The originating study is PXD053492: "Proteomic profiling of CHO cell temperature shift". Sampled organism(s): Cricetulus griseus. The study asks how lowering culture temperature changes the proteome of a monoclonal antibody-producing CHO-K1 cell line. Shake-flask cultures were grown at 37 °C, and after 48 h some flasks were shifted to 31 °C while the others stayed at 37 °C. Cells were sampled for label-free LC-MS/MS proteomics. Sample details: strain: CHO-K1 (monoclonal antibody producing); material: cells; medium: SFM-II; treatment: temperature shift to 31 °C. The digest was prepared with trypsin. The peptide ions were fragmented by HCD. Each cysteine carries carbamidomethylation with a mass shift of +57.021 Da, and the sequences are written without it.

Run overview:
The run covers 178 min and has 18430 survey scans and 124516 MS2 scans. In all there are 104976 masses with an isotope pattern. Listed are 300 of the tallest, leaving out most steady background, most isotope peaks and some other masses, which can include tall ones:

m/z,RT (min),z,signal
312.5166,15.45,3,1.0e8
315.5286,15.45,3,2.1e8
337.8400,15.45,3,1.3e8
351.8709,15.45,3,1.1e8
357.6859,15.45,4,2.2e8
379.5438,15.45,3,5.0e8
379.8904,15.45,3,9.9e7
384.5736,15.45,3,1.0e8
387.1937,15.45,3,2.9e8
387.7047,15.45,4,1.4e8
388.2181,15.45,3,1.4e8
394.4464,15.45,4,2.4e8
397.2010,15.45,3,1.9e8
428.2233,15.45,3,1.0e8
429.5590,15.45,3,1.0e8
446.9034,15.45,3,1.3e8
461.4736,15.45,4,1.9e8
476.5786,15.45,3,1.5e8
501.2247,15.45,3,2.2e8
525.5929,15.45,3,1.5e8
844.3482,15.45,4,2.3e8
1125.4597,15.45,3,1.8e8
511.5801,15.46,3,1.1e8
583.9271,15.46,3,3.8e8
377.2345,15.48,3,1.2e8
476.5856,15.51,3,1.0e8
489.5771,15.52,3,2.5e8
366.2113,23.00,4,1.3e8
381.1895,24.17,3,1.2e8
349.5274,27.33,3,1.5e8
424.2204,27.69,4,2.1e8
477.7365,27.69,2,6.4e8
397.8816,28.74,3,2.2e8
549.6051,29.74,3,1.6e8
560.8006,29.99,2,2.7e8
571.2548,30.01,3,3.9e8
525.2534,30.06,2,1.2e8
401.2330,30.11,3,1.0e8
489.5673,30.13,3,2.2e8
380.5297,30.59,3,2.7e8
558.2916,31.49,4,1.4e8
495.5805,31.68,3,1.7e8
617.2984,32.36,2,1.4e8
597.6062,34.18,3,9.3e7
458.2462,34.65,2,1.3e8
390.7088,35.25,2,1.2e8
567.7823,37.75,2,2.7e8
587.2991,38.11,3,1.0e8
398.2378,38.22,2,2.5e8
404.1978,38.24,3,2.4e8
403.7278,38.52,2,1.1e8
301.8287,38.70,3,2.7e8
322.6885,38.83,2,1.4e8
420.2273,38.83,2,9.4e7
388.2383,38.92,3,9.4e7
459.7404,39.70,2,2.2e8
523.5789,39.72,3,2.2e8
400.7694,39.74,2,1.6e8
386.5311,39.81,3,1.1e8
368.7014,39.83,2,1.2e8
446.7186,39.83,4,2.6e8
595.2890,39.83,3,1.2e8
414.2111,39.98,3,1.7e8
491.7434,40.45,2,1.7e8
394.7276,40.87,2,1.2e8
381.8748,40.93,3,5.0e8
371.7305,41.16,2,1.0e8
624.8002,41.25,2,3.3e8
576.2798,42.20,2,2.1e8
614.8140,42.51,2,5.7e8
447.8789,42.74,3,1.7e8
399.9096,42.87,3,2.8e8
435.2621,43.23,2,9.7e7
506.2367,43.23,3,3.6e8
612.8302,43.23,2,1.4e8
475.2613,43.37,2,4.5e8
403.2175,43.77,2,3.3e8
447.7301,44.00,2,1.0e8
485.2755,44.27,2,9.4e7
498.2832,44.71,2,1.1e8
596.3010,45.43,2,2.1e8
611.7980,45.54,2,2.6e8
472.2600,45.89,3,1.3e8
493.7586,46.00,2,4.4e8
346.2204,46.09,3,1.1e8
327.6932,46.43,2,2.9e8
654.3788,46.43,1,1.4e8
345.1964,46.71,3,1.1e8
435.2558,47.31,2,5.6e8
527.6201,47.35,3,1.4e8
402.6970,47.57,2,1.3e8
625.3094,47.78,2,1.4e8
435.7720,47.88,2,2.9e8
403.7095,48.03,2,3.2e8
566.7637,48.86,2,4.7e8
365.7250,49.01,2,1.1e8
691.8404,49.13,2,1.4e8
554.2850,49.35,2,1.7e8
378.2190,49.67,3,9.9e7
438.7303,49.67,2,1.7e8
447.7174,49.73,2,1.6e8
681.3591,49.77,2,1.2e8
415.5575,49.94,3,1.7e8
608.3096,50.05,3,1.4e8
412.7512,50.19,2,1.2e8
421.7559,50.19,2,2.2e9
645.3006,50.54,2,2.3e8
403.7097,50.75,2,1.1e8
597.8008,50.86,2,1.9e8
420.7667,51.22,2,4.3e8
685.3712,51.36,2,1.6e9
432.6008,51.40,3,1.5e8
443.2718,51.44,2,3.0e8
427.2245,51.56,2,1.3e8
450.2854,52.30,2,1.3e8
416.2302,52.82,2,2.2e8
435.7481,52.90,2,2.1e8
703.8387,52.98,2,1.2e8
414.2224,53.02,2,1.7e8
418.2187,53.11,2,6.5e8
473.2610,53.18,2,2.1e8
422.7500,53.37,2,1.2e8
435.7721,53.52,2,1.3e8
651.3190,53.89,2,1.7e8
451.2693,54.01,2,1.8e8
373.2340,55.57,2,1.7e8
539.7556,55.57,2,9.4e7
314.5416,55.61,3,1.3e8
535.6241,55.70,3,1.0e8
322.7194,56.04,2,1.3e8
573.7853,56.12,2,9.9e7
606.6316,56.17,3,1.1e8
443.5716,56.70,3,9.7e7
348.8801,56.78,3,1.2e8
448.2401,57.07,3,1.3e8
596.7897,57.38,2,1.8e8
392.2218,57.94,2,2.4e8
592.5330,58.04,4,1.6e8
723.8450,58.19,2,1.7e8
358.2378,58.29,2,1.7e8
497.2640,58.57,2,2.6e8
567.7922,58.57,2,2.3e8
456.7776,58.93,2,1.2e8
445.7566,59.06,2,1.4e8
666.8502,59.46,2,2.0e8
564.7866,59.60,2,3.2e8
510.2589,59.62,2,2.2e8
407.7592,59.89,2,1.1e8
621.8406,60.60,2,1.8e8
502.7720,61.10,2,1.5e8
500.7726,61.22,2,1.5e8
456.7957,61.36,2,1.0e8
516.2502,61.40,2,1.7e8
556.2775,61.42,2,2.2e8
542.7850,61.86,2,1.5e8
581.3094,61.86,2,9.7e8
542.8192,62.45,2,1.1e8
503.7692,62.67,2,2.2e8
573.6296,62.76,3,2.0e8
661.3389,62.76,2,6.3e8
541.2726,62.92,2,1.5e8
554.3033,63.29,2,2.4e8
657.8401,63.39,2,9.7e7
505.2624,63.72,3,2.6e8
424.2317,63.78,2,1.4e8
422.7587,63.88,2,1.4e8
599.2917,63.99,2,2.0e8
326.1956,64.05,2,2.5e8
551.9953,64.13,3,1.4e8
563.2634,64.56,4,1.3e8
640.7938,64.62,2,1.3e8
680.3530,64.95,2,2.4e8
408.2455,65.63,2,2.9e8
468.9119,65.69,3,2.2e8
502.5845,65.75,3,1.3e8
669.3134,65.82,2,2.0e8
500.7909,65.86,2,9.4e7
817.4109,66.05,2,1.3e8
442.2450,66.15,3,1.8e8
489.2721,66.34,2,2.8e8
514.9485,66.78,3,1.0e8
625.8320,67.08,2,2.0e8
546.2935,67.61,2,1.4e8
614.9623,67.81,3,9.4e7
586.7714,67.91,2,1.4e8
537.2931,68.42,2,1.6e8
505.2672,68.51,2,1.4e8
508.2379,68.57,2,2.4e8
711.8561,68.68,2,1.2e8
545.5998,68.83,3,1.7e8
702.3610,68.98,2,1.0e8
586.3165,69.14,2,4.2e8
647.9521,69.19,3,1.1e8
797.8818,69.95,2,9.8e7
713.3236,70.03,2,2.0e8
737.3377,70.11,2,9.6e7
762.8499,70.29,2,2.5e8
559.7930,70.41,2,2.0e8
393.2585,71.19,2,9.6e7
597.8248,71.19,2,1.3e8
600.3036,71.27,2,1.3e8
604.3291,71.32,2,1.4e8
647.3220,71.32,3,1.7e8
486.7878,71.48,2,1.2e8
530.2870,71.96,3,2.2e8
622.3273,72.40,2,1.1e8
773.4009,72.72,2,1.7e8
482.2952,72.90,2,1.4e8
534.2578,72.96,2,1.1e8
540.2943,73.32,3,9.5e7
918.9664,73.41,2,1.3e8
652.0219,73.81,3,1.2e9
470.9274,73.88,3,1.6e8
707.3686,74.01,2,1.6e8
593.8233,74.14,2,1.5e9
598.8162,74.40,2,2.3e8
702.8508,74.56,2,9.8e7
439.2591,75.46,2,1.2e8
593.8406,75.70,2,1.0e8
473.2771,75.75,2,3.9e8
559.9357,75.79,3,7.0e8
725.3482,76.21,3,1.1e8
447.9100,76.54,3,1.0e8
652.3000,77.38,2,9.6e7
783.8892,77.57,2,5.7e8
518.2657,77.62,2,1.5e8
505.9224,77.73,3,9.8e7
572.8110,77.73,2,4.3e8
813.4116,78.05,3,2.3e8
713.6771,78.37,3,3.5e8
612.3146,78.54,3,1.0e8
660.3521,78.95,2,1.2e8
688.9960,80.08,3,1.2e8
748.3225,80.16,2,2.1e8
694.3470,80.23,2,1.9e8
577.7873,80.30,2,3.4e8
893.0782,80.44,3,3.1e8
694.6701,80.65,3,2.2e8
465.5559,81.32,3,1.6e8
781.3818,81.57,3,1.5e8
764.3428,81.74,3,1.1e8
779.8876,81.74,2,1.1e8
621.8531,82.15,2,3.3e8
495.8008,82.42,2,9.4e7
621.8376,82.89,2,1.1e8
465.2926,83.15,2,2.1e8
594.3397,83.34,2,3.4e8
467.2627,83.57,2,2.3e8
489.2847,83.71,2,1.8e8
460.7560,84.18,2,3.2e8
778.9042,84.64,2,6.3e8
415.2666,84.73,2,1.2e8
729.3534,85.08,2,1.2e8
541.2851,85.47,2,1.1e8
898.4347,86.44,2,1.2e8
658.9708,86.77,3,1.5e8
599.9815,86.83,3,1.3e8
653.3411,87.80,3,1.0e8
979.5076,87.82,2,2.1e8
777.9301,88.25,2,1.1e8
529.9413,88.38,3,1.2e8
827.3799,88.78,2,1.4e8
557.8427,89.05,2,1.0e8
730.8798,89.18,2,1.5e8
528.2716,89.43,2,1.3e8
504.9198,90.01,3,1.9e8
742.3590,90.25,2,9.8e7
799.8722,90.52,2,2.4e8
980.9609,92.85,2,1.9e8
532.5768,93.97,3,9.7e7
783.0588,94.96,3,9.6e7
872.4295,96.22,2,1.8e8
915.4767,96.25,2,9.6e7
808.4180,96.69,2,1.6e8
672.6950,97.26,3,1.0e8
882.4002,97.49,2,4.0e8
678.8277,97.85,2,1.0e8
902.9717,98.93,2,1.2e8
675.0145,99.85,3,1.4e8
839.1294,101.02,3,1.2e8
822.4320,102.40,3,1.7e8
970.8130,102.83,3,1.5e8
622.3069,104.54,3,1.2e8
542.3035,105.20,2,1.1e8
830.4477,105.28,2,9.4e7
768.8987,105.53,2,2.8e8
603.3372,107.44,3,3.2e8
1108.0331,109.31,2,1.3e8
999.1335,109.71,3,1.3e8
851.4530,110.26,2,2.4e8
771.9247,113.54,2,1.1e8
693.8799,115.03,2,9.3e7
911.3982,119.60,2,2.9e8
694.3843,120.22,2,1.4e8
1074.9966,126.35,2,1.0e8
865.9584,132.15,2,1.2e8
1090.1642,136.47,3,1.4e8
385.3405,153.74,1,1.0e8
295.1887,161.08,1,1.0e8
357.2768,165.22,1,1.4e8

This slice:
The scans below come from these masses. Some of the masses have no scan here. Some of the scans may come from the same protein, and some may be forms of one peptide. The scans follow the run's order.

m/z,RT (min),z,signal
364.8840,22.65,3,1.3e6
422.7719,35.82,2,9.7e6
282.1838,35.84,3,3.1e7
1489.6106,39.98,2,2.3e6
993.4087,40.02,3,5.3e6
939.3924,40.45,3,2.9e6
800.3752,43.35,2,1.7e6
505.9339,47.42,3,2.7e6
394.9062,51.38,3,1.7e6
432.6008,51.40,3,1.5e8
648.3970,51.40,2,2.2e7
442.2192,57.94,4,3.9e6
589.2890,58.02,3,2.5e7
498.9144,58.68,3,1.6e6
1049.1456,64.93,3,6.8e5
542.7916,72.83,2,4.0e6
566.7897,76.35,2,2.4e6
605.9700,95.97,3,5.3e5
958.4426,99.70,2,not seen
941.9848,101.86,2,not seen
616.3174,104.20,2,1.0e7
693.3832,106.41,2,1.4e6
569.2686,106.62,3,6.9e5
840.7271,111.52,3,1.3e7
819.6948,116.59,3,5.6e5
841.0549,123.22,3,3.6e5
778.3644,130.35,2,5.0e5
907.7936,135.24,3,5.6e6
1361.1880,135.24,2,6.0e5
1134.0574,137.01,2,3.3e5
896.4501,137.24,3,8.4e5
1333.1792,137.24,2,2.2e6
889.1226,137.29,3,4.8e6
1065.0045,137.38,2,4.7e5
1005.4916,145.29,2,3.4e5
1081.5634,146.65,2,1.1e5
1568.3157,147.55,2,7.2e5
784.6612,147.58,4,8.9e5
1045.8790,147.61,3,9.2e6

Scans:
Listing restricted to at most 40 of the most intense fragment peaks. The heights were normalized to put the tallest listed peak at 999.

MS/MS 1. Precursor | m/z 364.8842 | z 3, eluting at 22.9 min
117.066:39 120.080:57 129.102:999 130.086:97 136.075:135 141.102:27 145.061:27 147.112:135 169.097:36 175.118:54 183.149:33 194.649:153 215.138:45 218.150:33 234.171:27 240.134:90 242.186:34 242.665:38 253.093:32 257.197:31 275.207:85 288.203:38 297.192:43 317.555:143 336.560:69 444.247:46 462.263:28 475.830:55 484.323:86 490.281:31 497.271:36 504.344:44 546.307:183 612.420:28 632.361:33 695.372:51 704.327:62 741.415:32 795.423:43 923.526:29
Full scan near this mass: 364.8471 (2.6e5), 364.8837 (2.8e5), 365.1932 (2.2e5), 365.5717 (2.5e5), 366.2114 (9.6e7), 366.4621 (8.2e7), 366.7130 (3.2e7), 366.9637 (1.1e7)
Fragment assignments:
m/z 120.080: F immonium
m/z 129.102: y(1)-18
m/z 130.086: y(1)-17
m/z 141.102: b(3)-18^2
m/z 147.112: y(1)
m/z 242.186: b(2)
m/z 257.197: y(2)-18
m/z 275.207: y(2)
m/z 490.281: y(9)^2
m/z 695.372: y(6)
Best candidate: LKGVGESFKK
Est. probability: 99%
From: a variant or close relative of Hypoxia up-regulated protein 1 (HYOU1, Q60432)

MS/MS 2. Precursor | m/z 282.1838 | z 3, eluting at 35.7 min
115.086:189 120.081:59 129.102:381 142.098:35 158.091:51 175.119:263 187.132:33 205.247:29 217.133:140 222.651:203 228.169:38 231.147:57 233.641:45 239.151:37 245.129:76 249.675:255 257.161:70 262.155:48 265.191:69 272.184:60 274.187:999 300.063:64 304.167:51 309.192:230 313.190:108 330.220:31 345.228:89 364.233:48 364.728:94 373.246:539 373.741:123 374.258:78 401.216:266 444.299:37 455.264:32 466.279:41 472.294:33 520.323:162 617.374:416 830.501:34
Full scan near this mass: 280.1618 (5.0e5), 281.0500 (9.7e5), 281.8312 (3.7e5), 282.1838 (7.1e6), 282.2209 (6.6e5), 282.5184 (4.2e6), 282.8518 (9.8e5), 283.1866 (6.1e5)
Fragment assignments:
m/z 120.081: F immonium
m/z 158.091: y(1)-17
m/z 175.119: y(1)
m/z 187.132: y(3)^2
m/z 217.133: int PF-28
m/z 228.169: b(2)
m/z 245.129: int PF
m/z 257.161: y(2)-17
m/z 274.187: y(2)
m/z 309.192: y(5)^2
m/z 364.728: y(6)-17^2
m/z 373.246: y(6)^2
m/z 444.299: a(4)
m/z 455.264: b(4)-17
m/z 472.294: b(4)
m/z 520.323: y(4)
m/z 617.374: y(5)
Best candidate: VKPFVVR
Est. probability: 99%
From: Hypoxia up-regulated protein 1 (HYOU1, Q60432)

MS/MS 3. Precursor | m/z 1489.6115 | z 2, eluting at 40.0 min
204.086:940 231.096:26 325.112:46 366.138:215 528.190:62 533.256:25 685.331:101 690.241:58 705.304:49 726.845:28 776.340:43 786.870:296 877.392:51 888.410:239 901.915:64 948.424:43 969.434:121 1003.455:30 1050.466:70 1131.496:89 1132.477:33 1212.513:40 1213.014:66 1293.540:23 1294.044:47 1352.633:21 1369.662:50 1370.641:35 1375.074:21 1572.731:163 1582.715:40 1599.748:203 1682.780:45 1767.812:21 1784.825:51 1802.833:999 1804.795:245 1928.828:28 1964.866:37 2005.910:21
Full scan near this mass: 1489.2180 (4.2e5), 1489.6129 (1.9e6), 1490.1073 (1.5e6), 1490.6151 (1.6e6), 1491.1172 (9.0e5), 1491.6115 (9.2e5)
Fragment assignments:
m/z 204.086: oxonium HexNAc
m/z 231.096: b(2)
m/z 366.138: oxonium HexHexNAc
m/z 528.190: oxonium Hex2HexNAc
m/z 533.256: y(4)
m/z 685.331: y(13)^2
m/z 705.304: y(6)
m/z 776.340: y(7)
m/z 877.392: y(8)
m/z 901.915: Y1^2
m/z 948.424: y(9)
m/z 1003.455: Y2^2
m/z 1050.466: b(11)-17
m/z 1352.633: y(13)-17
m/z 1369.662: y(13)
m/z 1599.748: Y0
m/z 1802.833: Y1
m/z 2005.910: Y2
Best candidate: TEPPLN[+1378.4757]ATAGDQEEK
Est. probability: 90%
From: Hypoxia up-regulated protein 1 (HYOU1, Q60432)

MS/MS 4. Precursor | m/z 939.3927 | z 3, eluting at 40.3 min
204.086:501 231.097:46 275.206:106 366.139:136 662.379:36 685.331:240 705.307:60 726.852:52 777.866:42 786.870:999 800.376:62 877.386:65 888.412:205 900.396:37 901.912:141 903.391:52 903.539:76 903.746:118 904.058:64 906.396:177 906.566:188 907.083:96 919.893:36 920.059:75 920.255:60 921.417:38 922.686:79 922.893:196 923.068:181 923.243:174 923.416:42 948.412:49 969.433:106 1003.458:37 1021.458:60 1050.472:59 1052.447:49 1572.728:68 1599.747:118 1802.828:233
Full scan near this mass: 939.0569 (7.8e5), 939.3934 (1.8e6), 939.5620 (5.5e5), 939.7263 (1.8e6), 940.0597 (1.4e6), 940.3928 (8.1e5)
Fragment assignments:
m/z 204.086: oxonium HexNAc
m/z 231.097: b(2)
m/z 366.139: oxonium HexHexNAc
m/z 685.331: y(13)^2
m/z 705.307: y(6)
m/z 800.376: Y0^2
m/z 877.386: y(8)
m/z 901.912: Y1^2
m/z 948.412: y(9)
m/z 1003.458: Y2^2
m/z 1050.472: b(11)-17
m/z 1599.747: Y0
m/z 1802.828: Y1
Best candidate: TEPPLN[+1216.4229]ATAGDQEEK
Est. probability: 90%
From: Hypoxia up-regulated protein 1 (HYOU1, Q60432)

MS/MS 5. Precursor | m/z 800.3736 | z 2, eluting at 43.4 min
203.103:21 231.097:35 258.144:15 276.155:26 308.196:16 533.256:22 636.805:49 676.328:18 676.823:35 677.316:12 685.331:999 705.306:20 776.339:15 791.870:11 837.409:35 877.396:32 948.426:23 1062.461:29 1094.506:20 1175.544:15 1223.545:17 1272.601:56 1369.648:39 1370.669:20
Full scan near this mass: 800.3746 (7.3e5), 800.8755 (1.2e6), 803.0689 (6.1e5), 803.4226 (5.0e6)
Fragment assignments:
m/z 203.103: a(2)
m/z 231.097: b(2)
m/z 258.144: y(2)-18
m/z 276.155: y(2)
m/z 308.196: int PPL
m/z 533.256: y(4)
m/z 636.805: y(12)^2
m/z 676.328: y(13)-18^2
m/z 676.823: y(13)-17^2
m/z 685.331: y(13)^2
m/z 705.306: y(6)
m/z 776.339: y(7)
m/z 791.870: p-17^2
m/z 877.396: y(8)
m/z 948.426: y(9)
m/z 1062.461: y(10)
m/z 1175.544: y(11)
m/z 1272.601: y(12)
m/z 1369.648: y(13)
Best candidate: TEPPLNATAGDQEEK
Est. probability: 99%
From: Hypoxia up-regulated protein 1 (HYOU1, Q60432)

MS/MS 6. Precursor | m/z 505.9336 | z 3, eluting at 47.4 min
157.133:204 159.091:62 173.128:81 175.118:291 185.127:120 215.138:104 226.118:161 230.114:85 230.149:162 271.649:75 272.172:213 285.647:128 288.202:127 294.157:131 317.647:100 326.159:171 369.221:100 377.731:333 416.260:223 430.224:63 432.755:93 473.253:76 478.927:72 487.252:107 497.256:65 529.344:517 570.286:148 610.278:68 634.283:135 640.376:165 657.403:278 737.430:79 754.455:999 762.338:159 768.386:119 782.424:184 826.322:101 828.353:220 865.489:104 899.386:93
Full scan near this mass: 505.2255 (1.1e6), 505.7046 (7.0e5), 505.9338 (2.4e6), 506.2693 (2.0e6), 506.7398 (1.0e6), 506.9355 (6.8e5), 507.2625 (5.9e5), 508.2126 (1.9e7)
Fragment assignments:
m/z 175.118: y(1)
m/z 226.118: int QP
m/z 230.149: b(2)
m/z 288.202: y(2)
m/z 317.647: b(6)^2
m/z 369.221: y(6)-17^2
m/z 377.731: y(6)^2
m/z 416.260: y(3)
m/z 430.224: b(4)
m/z 487.252: b(5)
m/z 529.344: y(4)
m/z 570.286: b(6)-64
m/z 634.283: b(6)
m/z 640.376: y(5)-17
m/z 657.403: y(5)
m/z 737.430: y(6)-17
m/z 754.455: y(6)
m/z 762.338: b(7)
m/z 865.489: y(7)-17
Best candidate: TKEAGM[+15.9949]QPQLQIR
Est. probability: 99%
From: Hypoxia up-regulated protein 1 (HYOU1, Q60432)

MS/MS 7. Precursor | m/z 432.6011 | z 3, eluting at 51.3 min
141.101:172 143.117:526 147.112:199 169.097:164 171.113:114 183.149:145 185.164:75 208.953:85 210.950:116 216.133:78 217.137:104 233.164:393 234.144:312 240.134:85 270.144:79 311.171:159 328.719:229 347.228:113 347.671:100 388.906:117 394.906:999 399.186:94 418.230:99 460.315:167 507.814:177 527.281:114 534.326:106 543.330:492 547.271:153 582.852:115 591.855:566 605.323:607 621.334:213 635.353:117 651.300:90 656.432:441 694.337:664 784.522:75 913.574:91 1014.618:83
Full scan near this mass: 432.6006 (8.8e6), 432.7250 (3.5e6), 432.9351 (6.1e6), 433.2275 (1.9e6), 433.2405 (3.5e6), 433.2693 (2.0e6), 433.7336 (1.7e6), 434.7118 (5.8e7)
Fragment assignments:
m/z 147.112: y(1)
m/z 183.149: a(2)
m/z 216.133: y(2)-18
m/z 234.144: y(2)
m/z 270.144: int PAT
m/z 328.719: y(6)^2
m/z 347.228: y(3)
m/z 394.906: y(11)^3
m/z 399.186: int PATE
m/z 460.315: y(4)
m/z 507.814: y(9)^2
m/z 527.281: int PATEK
m/z 534.326: y(10)-18^2
m/z 543.330: y(10)^2
m/z 582.852: y(11)-18^2
m/z 591.855: y(11)^2
m/z 656.432: y(6)
m/z 784.522: y(7)
m/z 913.574: y(8)
m/z 1014.618: y(9)
Best candidate: LPATEKPVLLSK
Est. probability: 99%
From: Hypoxia up-regulated protein 1 (HYOU1, Q60432)

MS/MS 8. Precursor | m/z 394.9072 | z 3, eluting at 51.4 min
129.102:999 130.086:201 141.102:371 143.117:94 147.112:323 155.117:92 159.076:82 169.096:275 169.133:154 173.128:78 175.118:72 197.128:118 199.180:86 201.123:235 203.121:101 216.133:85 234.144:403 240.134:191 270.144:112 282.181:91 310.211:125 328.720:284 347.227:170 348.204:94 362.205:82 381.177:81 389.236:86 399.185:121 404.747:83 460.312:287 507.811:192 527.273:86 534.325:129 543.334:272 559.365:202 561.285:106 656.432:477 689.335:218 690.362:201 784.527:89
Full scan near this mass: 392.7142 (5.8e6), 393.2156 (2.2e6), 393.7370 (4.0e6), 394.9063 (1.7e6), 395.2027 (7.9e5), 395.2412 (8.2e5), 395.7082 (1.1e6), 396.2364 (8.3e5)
Against scan 7, the neutral mass is about 113.08 Da lighter. The two peak together, so the shorter may have broken off the longer in the ion source. Shared peaks include scan 7's y(2), y(3), y(4), y(6), y(6)^2, y(7), y(9)^2 and y(10)^2.
Fragment assignments:
m/z 129.102: y(1)-18
m/z 130.086: y(1)-17
m/z 141.102: a(2)
m/z 147.112: y(1)
m/z 169.096: b(2)
m/z 169.133: int PV-28
m/z 173.128: int LS-28
m/z 197.128: int PV
m/z 201.123: int LS
m/z 216.133: y(2)-18
m/z 234.144: y(2)
m/z 270.144: b(3)
m/z 310.211: int PVL
m/z 328.720: y(6)^2
m/z 347.227: y(3)
m/z 362.205: b(7)^2
m/z 381.177: b(4)-18
m/z 399.185: b(4)
m/z 460.312: y(4)
m/z 507.811: y(9)^2
m/z 534.325: y(10)-18^2
m/z 543.334: y(10)^2
m/z 656.432: y(6)
m/z 784.527: y(7)
Best candidate: PATEKPVLLSK
Est. probability: 99%
From: Hypoxia up-regulated protein 1 (HYOU1, Q60432)

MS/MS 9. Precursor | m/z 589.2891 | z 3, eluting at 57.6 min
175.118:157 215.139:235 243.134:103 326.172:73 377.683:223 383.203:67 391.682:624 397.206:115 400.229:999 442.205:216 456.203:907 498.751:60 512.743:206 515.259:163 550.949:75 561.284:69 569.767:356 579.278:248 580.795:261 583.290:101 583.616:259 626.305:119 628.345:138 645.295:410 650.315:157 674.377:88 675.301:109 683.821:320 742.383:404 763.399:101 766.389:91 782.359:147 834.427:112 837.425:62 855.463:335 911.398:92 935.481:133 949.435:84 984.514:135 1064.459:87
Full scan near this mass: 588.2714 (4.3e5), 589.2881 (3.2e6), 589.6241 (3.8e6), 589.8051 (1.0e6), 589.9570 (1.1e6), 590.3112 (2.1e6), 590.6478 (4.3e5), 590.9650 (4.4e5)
Fragment assignments:
m/z 175.118: y(1)
m/z 326.172: int IDP
m/z 383.203: y(3)-17
m/z 391.682: b(6)^2
m/z 400.229: y(3)
m/z 456.203: b(7)^2
m/z 512.743: b(8)^2
m/z 515.259: y(4)
m/z 550.949: y(13)^3
m/z 561.284: y(9)^2
m/z 569.767: b(9)^2
m/z 583.290: p-18^3
m/z 583.616: p-17^3
m/z 626.305: b(10)^2
m/z 628.345: y(5)
m/z 645.295: b(5)
m/z 675.301: b(11)-17^2
m/z 683.821: b(11)^2
m/z 742.383: y(6)
m/z 782.359: b(6)
m/z 855.463: y(7)
m/z 911.398: b(7)
m/z 984.514: y(8)
Best candidate: DRFPEHELNIDPQR
Est. probability: 99%
From: Hypoxia up-regulated protein 1 (HYOU1, Q60432)
Another precursor seems to contribute: EITALAPSTM[+15.9949]K (2+, m/z 589.31): b(2) 243.134, y(5) 579.278, y(6) 650.315, y(7) 763.399, y(9) 935.481

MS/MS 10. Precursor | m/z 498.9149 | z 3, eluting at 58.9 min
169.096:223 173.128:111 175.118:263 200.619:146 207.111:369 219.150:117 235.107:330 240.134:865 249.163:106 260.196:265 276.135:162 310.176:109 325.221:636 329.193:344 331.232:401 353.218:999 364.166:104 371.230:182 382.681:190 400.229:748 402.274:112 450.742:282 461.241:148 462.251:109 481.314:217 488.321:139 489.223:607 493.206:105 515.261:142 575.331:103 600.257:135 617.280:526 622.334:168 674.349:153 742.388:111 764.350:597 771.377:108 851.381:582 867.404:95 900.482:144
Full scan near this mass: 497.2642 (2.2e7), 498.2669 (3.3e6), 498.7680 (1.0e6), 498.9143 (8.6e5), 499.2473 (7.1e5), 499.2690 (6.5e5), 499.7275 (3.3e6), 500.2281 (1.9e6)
Compared with scan 9, the neutral mass is about 271.12 Da lighter. The peaks in common include scan 9's y(1), y(3), y(4) and y(6).
Fragment assignments:
m/z 175.118: y(1)
m/z 200.619: y(3)^2
m/z 400.229: y(3)
m/z 515.261: y(4)
m/z 674.349: y(11)^2
m/z 742.388: y(6)
m/z 867.404: b(7)
Best candidate: FPEHELNIDPQR
Est. probability: 90%
From: Hypoxia up-regulated protein 1 (HYOU1, Q60432)

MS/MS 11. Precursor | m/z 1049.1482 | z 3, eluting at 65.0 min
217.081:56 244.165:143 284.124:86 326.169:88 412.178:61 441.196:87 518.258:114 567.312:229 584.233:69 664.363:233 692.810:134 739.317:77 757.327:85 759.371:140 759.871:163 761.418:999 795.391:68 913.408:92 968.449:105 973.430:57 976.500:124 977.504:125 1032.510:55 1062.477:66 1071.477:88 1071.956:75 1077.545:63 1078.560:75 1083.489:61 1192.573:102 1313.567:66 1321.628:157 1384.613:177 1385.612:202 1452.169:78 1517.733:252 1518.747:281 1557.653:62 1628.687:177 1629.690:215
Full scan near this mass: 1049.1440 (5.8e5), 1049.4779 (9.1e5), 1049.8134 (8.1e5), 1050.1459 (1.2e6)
Fragment assignments:
m/z 217.081: a(2)
m/z 244.165: y(2)
m/z 284.124: int EPG
m/z 326.169: int PVE
m/z 412.178: int PGEQ
m/z 441.196: int PVED
m/z 518.258: int PPPPE
m/z 567.312: y(5)
m/z 664.363: y(6)
m/z 759.371: y(14)^2
m/z 759.871: y(14)^2 13C
m/z 761.418: y(7)
m/z 976.500: y(9)
m/z 977.504: y(9) 13C
m/z 1077.545: y(10)
m/z 1192.573: y(11)
m/z 1321.628: y(12)
m/z 1517.733: y(14)
m/z 1518.747: y(14) 13C
m/z 1557.653: b(14)
m/z 1628.687: b(15)
m/z 1629.690: b(15) 13C
Best candidate: DEPGEQGDLKEETEAPVEDTSQPPPPEPK
Est. probability: 90%
From: Hypoxia up-regulated protein 1 (HYOU1, Q60432)

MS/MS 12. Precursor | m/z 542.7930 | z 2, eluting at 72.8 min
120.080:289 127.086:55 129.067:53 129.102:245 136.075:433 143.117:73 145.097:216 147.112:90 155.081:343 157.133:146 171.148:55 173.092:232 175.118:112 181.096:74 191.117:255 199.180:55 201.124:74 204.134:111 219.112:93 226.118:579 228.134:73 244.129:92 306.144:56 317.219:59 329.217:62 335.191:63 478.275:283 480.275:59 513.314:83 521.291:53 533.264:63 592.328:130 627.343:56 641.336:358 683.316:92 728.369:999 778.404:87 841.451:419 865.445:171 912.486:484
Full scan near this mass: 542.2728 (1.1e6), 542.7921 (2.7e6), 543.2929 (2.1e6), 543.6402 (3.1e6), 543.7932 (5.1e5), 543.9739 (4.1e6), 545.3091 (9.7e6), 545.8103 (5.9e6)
Fragment assignments:
m/z 120.080: F immonium
m/z 136.075: Y immonium
m/z 145.097: a(2)
m/z 155.081: b(2)-18
m/z 173.092: b(2)
m/z 175.118: y(1)
m/z 201.124: int LS
m/z 226.118: b(3)-18
m/z 244.129: b(3)
m/z 478.275: y(4)
m/z 641.336: y(5)
m/z 728.369: y(6)
m/z 841.451: y(7)
m/z 912.486: y(8)
Best candidate: ATALSYGVFR
Est. probability: 99%
From: Hypoxia up-regulated protein 1 (HYOU1, Q60432)

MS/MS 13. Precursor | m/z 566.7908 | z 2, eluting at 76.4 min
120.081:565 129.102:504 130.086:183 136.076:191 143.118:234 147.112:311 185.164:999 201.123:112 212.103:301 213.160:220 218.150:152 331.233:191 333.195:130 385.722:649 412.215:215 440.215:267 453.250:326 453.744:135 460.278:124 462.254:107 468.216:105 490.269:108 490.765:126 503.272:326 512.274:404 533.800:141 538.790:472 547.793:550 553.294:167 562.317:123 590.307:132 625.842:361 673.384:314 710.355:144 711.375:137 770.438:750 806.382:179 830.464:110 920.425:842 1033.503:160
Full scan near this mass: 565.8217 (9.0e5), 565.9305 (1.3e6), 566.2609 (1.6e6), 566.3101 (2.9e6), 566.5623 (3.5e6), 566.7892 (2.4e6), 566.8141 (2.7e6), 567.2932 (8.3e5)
Fragment assignments:
m/z 129.102: y(1)-18
m/z 130.086: y(1)-17
m/z 147.112: y(1)
m/z 185.164: a(2)
m/z 213.160: b(2)
m/z 333.195: y(2)
m/z 590.307: y(4)
m/z 806.382: y(6)
m/z 920.425: y(7)
m/z 1033.503: y(8)
Best candidate: VINDTWAWK
Est. probability: 99%
From: Hypoxia up-regulated protein 1 (HYOU1, Q60432)

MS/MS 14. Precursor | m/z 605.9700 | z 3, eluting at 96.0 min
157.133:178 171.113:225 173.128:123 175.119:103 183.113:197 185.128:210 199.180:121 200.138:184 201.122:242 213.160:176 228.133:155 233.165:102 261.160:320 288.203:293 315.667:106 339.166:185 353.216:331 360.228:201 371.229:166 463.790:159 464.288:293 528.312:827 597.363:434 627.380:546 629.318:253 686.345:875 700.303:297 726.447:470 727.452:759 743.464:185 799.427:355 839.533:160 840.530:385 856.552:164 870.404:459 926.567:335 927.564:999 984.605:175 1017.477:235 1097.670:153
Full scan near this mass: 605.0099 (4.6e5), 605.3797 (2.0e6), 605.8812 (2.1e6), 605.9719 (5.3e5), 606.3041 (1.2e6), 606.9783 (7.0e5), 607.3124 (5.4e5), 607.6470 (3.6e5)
Fragment assignments:
m/z 175.119: y(1)
m/z 288.203: y(2)
m/z 629.318: y(5)
m/z 686.345: y(6)
m/z 700.303: b(6)
m/z 799.427: y(7)
m/z 870.404: b(8)
m/z 1017.477: b(9)
Best candidate: HINYGDLGFLGPEDLR
Est. probability: 90%
From: Hypoxia up-regulated protein 1 (HYOU1, Q60432)

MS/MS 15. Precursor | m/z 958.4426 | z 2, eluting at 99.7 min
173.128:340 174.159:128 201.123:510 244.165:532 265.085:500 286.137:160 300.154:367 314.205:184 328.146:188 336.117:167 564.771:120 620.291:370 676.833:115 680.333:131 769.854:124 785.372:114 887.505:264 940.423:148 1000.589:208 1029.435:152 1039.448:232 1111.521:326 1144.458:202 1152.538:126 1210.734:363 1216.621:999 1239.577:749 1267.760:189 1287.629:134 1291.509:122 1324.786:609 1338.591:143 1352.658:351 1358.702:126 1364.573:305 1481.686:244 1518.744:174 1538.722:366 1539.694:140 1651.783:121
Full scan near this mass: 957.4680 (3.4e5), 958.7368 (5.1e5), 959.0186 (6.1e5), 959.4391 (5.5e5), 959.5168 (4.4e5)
Fragment assignments:
m/z 173.128: a(2)
m/z 201.123: b(2)
m/z 265.085: y(2)
m/z 300.154: int IEG
m/z 314.205: b(3)
m/z 620.291: b(12)^2
m/z 676.833: b(13)^2
m/z 769.854: b(15)^2
m/z 1111.521: b(11)
m/z 1239.577: b(12)
m/z 1352.658: b(13)
m/z 1481.686: b(14)
m/z 1538.722: b(15)
m/z 1651.783: b(16)
Best candidate: TVLSANADHMAQIEGLMD
Est. probability: 90%
From: Hypoxia up-regulated protein 1 (HYOU1, Q60432)

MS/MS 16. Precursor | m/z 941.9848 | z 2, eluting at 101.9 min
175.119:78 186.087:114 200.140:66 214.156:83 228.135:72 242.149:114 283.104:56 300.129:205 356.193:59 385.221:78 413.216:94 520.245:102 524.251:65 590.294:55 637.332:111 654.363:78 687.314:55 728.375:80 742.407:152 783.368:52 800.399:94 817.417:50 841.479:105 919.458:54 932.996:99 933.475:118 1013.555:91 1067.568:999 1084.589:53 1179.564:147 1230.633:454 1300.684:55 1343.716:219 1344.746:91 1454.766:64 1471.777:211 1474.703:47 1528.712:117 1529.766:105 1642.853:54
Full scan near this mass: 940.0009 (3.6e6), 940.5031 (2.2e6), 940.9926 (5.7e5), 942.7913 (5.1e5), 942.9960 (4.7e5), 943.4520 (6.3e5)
Fragment assignments:
m/z 175.119: y(1)
m/z 214.156: a(2)
m/z 242.149: b(2)
m/z 728.375: y(6)
m/z 932.996: p-18^2
m/z 933.475: p-17^2
m/z 1013.555: y(9)
m/z 1067.568: y(10)-17
m/z 1084.589: y(10)
m/z 1528.712: y(14)
Best candidate: QLINDNTATALSYGVFR
Est. probability: 65%
From: Hypoxia up-regulated protein 1 (HYOU1, Q60432), if the peptide is right

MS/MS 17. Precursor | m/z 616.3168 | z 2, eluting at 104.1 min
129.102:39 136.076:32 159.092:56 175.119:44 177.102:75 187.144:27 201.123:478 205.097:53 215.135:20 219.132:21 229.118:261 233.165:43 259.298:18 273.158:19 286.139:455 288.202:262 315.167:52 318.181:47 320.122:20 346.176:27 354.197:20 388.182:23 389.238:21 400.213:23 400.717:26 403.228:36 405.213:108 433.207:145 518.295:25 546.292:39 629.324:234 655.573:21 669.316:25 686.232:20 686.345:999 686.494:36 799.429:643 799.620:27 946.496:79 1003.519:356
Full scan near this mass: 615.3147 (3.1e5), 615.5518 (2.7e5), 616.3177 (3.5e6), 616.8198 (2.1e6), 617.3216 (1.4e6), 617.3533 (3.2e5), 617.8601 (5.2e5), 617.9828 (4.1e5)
Against scan 14, the neutral mass is about 584.27 Da lighter. Recurring here: scan 14's y(1), y(2), y(5), y(6) and y(7). Shifted by that mass: that scan's b(8) to 286.139 (b(3) here), b(9) to 433.207 (b(4) here).
Fragment assignments:
m/z 175.119: y(1)
m/z 177.102: int GF-28
m/z 201.123: a(2)
m/z 205.097: int GF
m/z 229.118: b(2)
m/z 286.139: b(3)
m/z 288.202: y(2)
m/z 315.167: y(5)^2
m/z 318.181: int LGF
m/z 403.228: y(3)
m/z 405.213: a(4)
m/z 433.207: b(4)
m/z 518.295: a(5)
m/z 546.292: b(5)
m/z 629.324: y(5)
m/z 669.316: y(6)-17
m/z 686.345: y(6)
m/z 799.429: y(7)
m/z 946.496: y(8)
m/z 1003.519: y(9)
Best candidate: DLGFLGPEDLR
Est. probability: 99%
From: Hypoxia up-regulated protein 1 (HYOU1, Q60432)

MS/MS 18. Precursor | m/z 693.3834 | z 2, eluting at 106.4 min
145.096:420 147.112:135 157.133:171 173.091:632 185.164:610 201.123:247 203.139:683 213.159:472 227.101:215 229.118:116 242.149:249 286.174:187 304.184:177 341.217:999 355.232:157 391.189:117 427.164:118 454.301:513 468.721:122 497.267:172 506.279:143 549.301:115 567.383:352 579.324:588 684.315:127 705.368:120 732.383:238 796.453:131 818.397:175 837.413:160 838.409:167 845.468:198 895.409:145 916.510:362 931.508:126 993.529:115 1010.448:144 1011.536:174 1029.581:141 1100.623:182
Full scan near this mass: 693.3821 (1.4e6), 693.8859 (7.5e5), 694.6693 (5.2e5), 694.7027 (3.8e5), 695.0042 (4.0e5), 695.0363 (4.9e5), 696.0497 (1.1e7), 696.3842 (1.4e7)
Fragment assignments:
m/z 145.096: int TA-28
m/z 173.091: int TA
m/z 185.164: a(2)
m/z 203.139: y(2)
m/z 213.159: b(2)
m/z 242.149: int LQ
m/z 286.174: y(3)-18
m/z 304.184: y(3)
m/z 341.217: b(3)
m/z 355.232: int LQL
m/z 454.301: b(4)
m/z 567.383: b(5)
m/z 796.453: b(7)
m/z 993.529: b(9)-18
m/z 1011.536: b(9)
Best candidate: VLQLINDNTATAL
Est. probability: 99%
From: Hypoxia up-regulated protein 1 (HYOU1, Q60432)

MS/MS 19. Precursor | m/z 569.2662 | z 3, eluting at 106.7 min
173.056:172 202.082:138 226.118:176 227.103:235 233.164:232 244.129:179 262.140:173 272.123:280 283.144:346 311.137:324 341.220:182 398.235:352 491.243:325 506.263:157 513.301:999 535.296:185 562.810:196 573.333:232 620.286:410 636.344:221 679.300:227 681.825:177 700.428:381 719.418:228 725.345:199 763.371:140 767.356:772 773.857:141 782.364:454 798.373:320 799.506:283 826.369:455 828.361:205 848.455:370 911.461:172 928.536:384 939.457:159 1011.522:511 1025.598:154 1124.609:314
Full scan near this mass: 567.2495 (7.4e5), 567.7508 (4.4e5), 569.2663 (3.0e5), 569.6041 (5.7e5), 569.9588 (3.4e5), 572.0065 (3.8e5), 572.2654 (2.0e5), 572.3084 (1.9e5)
Fragment assignments:
m/z 244.129: y(2)-18
m/z 262.140: y(2)
m/z 491.243: y(4)
m/z 620.286: y(5)
m/z 679.300: b(7)
m/z 681.825: y(11)^2
m/z 725.345: y(12)^2
m/z 767.356: y(6)
m/z 773.857: y(13)-17^2
m/z 782.364: y(13)^2
m/z 798.373: a(8)
m/z 826.369: b(8)
m/z 911.461: a(9)
m/z 939.457: b(9)
Best candidate: AANSLEAFIFETQDK plus a sodium ion in place of a proton (+21.982 Da), site not determined
Est. probability: 90%
From: Hypoxia up-regulated protein 1 (HYOU1, Q60432)

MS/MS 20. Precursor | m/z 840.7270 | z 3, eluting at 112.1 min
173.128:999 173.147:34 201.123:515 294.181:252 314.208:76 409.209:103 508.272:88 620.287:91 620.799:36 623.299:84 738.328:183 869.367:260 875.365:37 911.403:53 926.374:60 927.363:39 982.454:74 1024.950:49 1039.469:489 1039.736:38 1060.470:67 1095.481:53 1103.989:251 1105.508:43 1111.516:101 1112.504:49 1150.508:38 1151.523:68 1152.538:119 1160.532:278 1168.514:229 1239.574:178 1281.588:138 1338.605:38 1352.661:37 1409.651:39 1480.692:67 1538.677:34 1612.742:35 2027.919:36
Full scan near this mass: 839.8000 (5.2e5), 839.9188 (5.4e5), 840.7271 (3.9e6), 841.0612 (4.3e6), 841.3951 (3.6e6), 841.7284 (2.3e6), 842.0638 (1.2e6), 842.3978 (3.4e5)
Relative to scan 15, this peptide measures about 604.29 Da heavier. The peaks in common include that scan's b(2), b(3), b(11), b(12), b(12)^2 and b(13). Shifted by that mass: scan 15's y(2) to 869.367 (y(7) here).
Fragment assignments:
m/z 173.128: a(2)
m/z 201.123: b(2)
m/z 294.181: y(2)
m/z 314.208: b(3)
m/z 409.209: y(3)
m/z 508.272: y(4)
m/z 620.287: b(12)^2
m/z 623.299: y(5)
m/z 738.328: y(6)
m/z 869.367: y(7)
m/z 982.454: y(8)
m/z 1024.950: y(18)^2
m/z 1039.469: y(9)
m/z 1060.470: y(19)^2
m/z 1095.481: y(20)-17^2
m/z 1103.989: y(20)^2
m/z 1111.516: b(11)
m/z 1150.508: y(10)-18
m/z 1151.523: y(21)-18^2
m/z 1160.532: y(21)^2
m/z 1168.514: y(10)
m/z 1239.574: b(12)
m/z 1281.588: y(11)
m/z 1352.661: b(13)
m/z 1409.651: y(12)
m/z 1480.692: y(13)
Best candidate: TVLSANADHMAQIEGLMDDVDFK
Est. probability: 99%
From: Hypoxia up-regulated protein 1 (HYOU1, Q60432)

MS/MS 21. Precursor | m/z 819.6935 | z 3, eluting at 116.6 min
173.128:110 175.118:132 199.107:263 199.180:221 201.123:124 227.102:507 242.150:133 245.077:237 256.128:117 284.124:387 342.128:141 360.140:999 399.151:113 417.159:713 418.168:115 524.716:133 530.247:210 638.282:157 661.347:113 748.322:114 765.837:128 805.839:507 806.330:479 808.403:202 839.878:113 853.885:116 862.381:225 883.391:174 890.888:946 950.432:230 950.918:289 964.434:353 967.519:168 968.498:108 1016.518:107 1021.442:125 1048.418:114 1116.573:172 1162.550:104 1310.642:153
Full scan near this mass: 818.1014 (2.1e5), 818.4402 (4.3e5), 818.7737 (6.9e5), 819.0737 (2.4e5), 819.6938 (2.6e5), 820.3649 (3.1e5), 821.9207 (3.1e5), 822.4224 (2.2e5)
Fragment assignments:
m/z 199.107: int PE-28
m/z 227.102: int PE
m/z 245.077: y(2)-18
m/z 284.124: int GPE
m/z 342.128: y(3)-18
m/z 360.140: y(3)
m/z 399.151: y(4)-18
m/z 417.159: y(4)
m/z 524.716: b(8)^2
m/z 530.247: y(5)
m/z 638.282: b(10)^2
m/z 748.322: b(12)^2
m/z 805.839: b(13)^2
m/z 862.381: b(14)^2
m/z 890.888: b(15)^2
m/z 964.434: b(16)^2
m/z 1048.418: b(8)
Best candidate: YSHDFNFHINYGDLGFLGPED
Est. probability: 90%
From: Hypoxia up-regulated protein 1 (HYOU1, Q60432)

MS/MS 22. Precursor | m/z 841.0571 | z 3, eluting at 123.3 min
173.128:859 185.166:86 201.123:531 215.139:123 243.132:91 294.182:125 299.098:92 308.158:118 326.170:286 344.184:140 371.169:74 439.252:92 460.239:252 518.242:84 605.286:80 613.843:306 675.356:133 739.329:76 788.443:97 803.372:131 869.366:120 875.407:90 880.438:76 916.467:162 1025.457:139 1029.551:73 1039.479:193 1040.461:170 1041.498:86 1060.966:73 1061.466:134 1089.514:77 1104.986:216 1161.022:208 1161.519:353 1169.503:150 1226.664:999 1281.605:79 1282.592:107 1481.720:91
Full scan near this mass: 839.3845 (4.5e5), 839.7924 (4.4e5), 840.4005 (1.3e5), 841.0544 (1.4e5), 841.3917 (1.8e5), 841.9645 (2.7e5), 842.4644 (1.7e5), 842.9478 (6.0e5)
Fragment assignments: none
Best candidate: unassigned

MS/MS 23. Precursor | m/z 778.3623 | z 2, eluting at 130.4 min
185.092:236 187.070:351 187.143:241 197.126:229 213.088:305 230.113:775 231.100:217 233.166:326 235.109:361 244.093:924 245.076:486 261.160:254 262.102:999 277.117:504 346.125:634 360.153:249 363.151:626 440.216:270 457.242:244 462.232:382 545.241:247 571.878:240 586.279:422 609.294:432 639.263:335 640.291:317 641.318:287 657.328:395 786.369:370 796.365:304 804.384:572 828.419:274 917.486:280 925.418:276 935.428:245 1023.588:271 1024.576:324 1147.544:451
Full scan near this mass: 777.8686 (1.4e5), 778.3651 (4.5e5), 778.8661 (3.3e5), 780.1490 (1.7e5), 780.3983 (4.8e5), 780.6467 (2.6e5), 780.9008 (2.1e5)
Fragment assignments:
m/z 213.088: int ET-18
m/z 230.113: int TQ
m/z 231.100: int ET
m/z 233.166: int FI-28
m/z 244.093: y(2)-18
m/z 245.076: y(2)-17
m/z 261.160: int FI
m/z 262.102: y(2)
m/z 277.117: int FE
m/z 346.125: y(3)-17
m/z 363.151: y(3)
m/z 440.216: b(5)-17
m/z 457.242: b(5)
m/z 586.279: b(6)
m/z 639.263: y(5)
m/z 640.291: b(7)-17
m/z 657.328: b(7)
m/z 786.369: b(8)-18
m/z 804.384: b(8)
m/z 917.486: b(9)
Best candidate: AANSLEAFIFETQD
Est. probability: 99%
From: Hypoxia up-regulated protein 1 (HYOU1, Q60432)

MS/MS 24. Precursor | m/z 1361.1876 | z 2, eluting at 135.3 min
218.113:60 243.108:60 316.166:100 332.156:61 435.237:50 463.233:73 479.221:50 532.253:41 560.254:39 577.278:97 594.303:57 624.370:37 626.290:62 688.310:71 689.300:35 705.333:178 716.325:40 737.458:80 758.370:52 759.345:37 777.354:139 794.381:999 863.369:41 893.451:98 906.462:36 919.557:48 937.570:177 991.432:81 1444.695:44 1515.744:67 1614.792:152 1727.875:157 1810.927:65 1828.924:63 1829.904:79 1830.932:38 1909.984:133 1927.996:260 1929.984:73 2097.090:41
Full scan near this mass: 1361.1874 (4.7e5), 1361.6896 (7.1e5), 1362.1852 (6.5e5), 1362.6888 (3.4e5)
Fragment assignments:
m/z 218.113: y(2)
m/z 243.108: int NQ
m/z 316.166: int PAF
m/z 332.156: y(3)
m/z 463.233: int PAFF
m/z 479.221: y(4)
m/z 577.278: int PAFFN
m/z 624.370: int PIKDAV
m/z 626.290: y(5)
m/z 705.333: int PAFFNQ
m/z 716.325: b(7)-18
m/z 758.370: b(14)^2
m/z 777.354: y(7)-17
m/z 794.381: y(7)
m/z 863.369: b(8)
m/z 893.451: y(8)
m/z 906.462: b(17)-17^2
m/z 991.432: b(9)
m/z 1444.695: b(13)
m/z 1515.744: b(14)
m/z 1614.792: b(15)
m/z 1727.875: b(16)
m/z 1810.927: b(17)-18
m/z 1828.924: b(17)
m/z 1909.984: b(18)-18
m/z 1927.996: b(18)
Best candidate: SLAEDFAEQPIKDAVITVPAFFNQA
Est. probability: 99%
From: Hypoxia up-regulated protein 1 (HYOU1, Q60432)

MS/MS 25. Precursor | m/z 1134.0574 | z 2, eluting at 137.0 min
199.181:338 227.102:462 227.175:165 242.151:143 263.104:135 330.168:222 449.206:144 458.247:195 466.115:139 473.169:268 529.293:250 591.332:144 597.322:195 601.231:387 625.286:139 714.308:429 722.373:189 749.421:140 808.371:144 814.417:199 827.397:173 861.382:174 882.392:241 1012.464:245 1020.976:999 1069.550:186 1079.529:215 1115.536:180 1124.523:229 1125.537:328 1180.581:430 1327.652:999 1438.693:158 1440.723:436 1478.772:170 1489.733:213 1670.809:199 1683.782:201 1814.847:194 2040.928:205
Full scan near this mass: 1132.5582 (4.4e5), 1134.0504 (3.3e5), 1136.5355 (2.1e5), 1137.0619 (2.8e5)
Fragment assignments:
m/z 199.181: a(2)
m/z 227.102: int PE
m/z 227.175: b(2)
m/z 242.151: int QI
m/z 330.168: int TEV
m/z 473.169: int PEMD
m/z 591.332: y(5)
m/z 601.231: int PEMDQ
m/z 714.308: int PEMDQI
m/z 722.373: y(6)
m/z 827.397: b(7)
m/z 1012.464: y(17)-17^2
m/z 1020.976: y(17)^2
m/z 1069.550: b(9)-18
m/z 1079.529: y(9)
m/z 1125.537: p-17^2
m/z 1180.581: y(10)
m/z 1327.652: y(11)
m/z 1440.723: y(12)
m/z 1814.847: y(15)
m/z 2040.928: y(17)
Best candidate: LIPEMDQIFTEVEMTTLEK
Est. probability: 99%
From: Hypoxia up-regulated protein 1 (HYOU1, Q60432)

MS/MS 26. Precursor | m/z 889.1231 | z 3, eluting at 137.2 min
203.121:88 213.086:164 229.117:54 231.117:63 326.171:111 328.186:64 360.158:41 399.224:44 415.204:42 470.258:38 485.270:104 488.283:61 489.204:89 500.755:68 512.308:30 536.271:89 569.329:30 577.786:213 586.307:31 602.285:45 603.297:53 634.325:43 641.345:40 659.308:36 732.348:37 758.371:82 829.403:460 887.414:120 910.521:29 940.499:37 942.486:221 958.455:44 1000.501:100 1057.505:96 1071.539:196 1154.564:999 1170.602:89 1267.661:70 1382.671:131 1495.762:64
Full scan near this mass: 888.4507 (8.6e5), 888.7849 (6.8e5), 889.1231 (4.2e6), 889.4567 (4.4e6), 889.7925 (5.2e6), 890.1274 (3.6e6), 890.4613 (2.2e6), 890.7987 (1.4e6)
Fragment assignments:
m/z 203.121: a(2)
m/z 213.086: int PD
m/z 229.117: int VE
m/z 231.117: b(2)
m/z 326.171: int DLP
m/z 328.186: int VLD
m/z 360.158: b(3)
m/z 399.224: int EIGV
m/z 415.204: y(7)^2
m/z 488.283: y(4)
m/z 489.204: b(4)
m/z 577.786: y(10)^2
m/z 602.285: b(5)
m/z 634.325: y(11)^2
m/z 659.308: b(6)
m/z 732.348: y(6)
m/z 758.371: b(7)
m/z 829.403: y(7)
m/z 887.414: b(8)
m/z 942.486: y(8)
m/z 1000.501: b(9)
m/z 1057.505: y(9)
m/z 1071.539: b(10)
m/z 1154.564: y(10)
m/z 1170.602: b(11)
m/z 1267.661: y(11)
m/z 1382.671: y(12)
m/z 1495.762: y(13)
Best candidate: MVEEIGVELAVLDLPDLPEDELAR
Est. probability: 99%
From: Hypoxia up-regulated protein 1 (HYOU1, Q60432)

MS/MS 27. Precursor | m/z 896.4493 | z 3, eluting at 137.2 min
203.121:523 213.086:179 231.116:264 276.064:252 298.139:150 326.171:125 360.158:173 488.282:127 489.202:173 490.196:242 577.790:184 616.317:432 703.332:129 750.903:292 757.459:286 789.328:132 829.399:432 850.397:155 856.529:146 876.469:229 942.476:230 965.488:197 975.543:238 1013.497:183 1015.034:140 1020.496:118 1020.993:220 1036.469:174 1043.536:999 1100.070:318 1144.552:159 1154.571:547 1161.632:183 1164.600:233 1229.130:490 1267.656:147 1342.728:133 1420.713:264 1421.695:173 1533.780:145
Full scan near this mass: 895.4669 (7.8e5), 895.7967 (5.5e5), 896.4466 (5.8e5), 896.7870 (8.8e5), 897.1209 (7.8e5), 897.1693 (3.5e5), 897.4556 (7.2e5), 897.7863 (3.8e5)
Fragment assignments:
m/z 203.121: a(2)
m/z 213.086: int PD
m/z 231.116: b(2)
m/z 326.171: int DLP
m/z 360.158: b(3)
m/z 488.282: y(4)
m/z 489.202: b(4)
m/z 577.790: y(10)^2
m/z 829.399: y(7)
m/z 942.476: y(8)
m/z 965.488: y(17)^2
m/z 1015.034: y(18)^2
m/z 1043.536: y(19)^2
m/z 1100.070: y(20)^2
m/z 1154.571: y(10)
m/z 1164.600: y(21)^2
m/z 1229.130: y(22)^2
m/z 1267.656: y(11)
m/z 1420.713: b(13)
m/z 1533.780: b(14)
Best candidate: MVEEIGVELAVLDLPDLPEDELAR with a sodium ion in place of a proton (+21.982 Da) (unlocalised)
Est. probability: 40%
From: Hypoxia up-regulated protein 1 (HYOU1, Q60432), if the peptide is right

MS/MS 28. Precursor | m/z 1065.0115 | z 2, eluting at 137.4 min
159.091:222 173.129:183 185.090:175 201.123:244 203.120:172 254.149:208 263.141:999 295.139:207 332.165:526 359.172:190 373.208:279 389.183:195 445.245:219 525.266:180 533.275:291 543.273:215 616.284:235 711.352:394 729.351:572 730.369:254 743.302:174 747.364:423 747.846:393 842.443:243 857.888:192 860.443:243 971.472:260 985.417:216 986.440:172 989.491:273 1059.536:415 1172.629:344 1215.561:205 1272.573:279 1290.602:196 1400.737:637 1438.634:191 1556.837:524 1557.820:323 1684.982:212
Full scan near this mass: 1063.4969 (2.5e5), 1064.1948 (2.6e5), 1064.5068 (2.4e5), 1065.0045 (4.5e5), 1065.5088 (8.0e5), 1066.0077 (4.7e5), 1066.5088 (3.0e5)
Fragment assignments:
m/z 159.091: W immonium
m/z 173.129: a(2)
m/z 201.123: b(2)
m/z 254.149: b(3)-18
m/z 263.141: y(2)
m/z 332.165: int TVM
m/z 373.208: b(4)
m/z 445.245: y(4)-18
m/z 543.273: b(6)-18
m/z 729.351: b(7)-18
m/z 747.364: b(7)
m/z 842.443: b(8)-18
m/z 860.443: b(8)
m/z 971.472: b(9)-18
m/z 989.491: b(9)
m/z 1272.573: b(12)-18
Best candidate: LSATSTWLEDEGFGATTVML
Est. probability: 90%
From: Hypoxia up-regulated protein 1 (HYOU1, Q60432)

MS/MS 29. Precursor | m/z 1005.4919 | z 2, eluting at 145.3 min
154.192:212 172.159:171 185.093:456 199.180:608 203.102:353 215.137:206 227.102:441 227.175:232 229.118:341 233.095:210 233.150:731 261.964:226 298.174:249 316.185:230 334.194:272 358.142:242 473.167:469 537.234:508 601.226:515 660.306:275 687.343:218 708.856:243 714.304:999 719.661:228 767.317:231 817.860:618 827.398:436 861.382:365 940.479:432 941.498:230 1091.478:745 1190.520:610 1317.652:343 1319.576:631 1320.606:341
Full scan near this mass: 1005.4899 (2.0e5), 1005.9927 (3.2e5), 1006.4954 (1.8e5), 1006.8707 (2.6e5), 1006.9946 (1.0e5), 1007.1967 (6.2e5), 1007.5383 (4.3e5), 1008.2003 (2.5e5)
Relative to scan 25, this peptide measures about 257.13 Da lighter. Recurring here: that scan's b(2) and b(7). Moved by the same mass: scan 25's y(5) to 334.194 (y(3) here).
Fragment assignments:
m/z 199.180: a(2)
m/z 215.137: y(2)-18
m/z 227.175: b(2)
m/z 233.150: y(2)
m/z 316.185: y(3)-18
m/z 334.194: y(3)
m/z 358.142: int PEM
m/z 473.167: int PEMD
m/z 601.226: int PEMDQ
m/z 827.398: b(7)
m/z 940.479: b(8)
m/z 1317.652: b(11)
Best candidate: LIPEMDQIFTEVEMTTL
Est. probability: 90%
From: Hypoxia up-regulated protein 1 (HYOU1, Q60432)

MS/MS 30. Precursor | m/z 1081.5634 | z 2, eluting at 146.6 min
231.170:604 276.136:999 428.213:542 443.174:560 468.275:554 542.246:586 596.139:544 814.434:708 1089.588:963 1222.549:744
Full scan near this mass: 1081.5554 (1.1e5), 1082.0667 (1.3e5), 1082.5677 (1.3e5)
Fragment assignments:
m/z 231.170: y(2)
m/z 276.136: b(2)
m/z 443.174: int SPEE
m/z 814.434: b(7)
m/z 1089.588: b(9)
Best candidate: FQISPQLQFSPEEVLGMVL
Est. probability: 60%
From: Hypoxia up-regulated protein 1 (HYOU1, Q60432), if the peptide is right

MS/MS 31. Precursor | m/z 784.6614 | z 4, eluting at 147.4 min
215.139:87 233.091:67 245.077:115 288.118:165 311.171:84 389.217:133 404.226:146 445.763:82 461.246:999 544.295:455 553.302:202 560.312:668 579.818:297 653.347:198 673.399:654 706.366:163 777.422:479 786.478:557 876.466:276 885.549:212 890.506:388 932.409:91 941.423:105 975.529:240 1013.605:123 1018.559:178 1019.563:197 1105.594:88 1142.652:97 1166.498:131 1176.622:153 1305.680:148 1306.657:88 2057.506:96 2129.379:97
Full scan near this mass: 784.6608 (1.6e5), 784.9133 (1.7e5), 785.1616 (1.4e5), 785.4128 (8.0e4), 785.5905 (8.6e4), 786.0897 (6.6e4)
Fragment assignments:
m/z 245.077: int DE
m/z 288.118: int SAE
m/z 404.226: y(4)
m/z 461.246: y(5)
m/z 560.312: y(6)
m/z 673.399: y(7)
m/z 777.422: b(8)
m/z 786.478: y(8)
m/z 885.549: y(9)
m/z 890.506: b(9)
m/z 1013.605: y(10)
m/z 1018.559: b(10)
m/z 1019.563: b(10) 13C
m/z 1105.594: b(11)
m/z 1142.652: y(11)
m/z 1176.622: b(12)
m/z 1305.680: b(13)
Best candidate: VPGPVQQALQSAEMSLDEIEQVILVGGATR
Est. probability: 90%
From: Hypoxia up-regulated protein 1 (HYOU1, Q60432)

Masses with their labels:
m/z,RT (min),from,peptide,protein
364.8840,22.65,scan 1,LKGVGESFKK,a variant or close relative of HYOU1
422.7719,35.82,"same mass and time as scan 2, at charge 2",VKPFVVR,HYOU1
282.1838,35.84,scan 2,VKPFVVR,HYOU1
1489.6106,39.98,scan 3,TEPPLN[+1378.4757]ATAGDQEEK,HYOU1
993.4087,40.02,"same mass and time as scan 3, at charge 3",TEPPLN[+1378.4757]ATAGDQEEK,HYOU1
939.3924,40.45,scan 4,TEPPLN[+1216.4229]ATAGDQEEK,HYOU1
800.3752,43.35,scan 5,TEPPLNATAGDQEEK,HYOU1
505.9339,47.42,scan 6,TKEAGM[+15.9949]QPQLQIR,HYOU1
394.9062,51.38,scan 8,PATEKPVLLSK,HYOU1
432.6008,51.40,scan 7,LPATEKPVLLSK,HYOU1
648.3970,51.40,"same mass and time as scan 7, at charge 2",LPATEKPVLLSK,HYOU1
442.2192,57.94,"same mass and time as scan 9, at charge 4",DRFPEHELNIDPQR,HYOU1
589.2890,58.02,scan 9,DRFPEHELNIDPQR,HYOU1
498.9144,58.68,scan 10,FPEHELNIDPQR,HYOU1
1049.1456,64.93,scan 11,DEPGEQGDLKEETEAPVEDTSQPPPPEPK,HYOU1
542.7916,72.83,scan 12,ATALSYGVFR,HYOU1
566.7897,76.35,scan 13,VINDTWAWK,HYOU1
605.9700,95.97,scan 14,HINYGDLGFLGPEDLR,HYOU1
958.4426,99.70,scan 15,TVLSANADHMAQIEGLMD,HYOU1
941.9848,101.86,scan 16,QLINDNTATALSYGVFR (uncertain),"HYOU1, if the peptide is right"
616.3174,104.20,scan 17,DLGFLGPEDLR,HYOU1
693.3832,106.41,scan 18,VLQLINDNTATAL,HYOU1
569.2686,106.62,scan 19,AANSLEAFIFETQDK with a sodium ion in place of a proton (+21.982 Da); the site is not settled,HYOU1
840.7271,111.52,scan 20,TVLSANADHMAQIEGLMDDVDFK,HYOU1
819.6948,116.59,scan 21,YSHDFNFHINYGDLGFLGPED,HYOU1
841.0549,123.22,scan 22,not assigned,-
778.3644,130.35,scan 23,AANSLEAFIFETQD,HYOU1
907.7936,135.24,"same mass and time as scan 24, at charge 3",SLAEDFAEQPIKDAVITVPAFFNQA,HYOU1
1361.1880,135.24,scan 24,SLAEDFAEQPIKDAVITVPAFFNQA,HYOU1
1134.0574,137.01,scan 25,LIPEMDQIFTEVEMTTLEK,HYOU1
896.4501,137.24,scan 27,MVEEIGVELAVLDLPDLPEDELAR with a sodium ion in place of a proton (+21.982 Da); the site is not settled (only a guess),"HYOU1, if the peptide is right"
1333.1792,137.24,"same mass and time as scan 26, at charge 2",MVEEIGVELAVLDLPDLPEDELAR,HYOU1
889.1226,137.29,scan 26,MVEEIGVELAVLDLPDLPEDELAR,HYOU1
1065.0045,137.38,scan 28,LSATSTWLEDEGFGATTVML,HYOU1
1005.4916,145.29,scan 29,LIPEMDQIFTEVEMTTL,HYOU1
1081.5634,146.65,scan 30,FQISPQLQFSPEEVLGMVL (uncertain),"HYOU1, if the peptide is right"
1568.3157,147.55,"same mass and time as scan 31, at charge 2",VPGPVQQALQSAEMSLDEIEQVILVGGATR,HYOU1
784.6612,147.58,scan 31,VPGPVQQALQSAEMSLDEIEQVILVGGATR,HYOU1
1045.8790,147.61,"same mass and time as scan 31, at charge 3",VPGPVQQALQSAEMSLDEIEQVILVGGATR,HYOU1

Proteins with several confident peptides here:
- Scans 1, 2, 3, 4, 5, 6, 7, 8, 9, 10, 11, 12, 13, 14, 15, 17, 18, 19, 20, 21, 23, 24, 25, 26, 28, 29 and 31: 25 peptides of Hypoxia up-regulated protein 1 (HYOU1, Q60432) or of its close relatives. Scans 16, 27 and 30 may belong here too.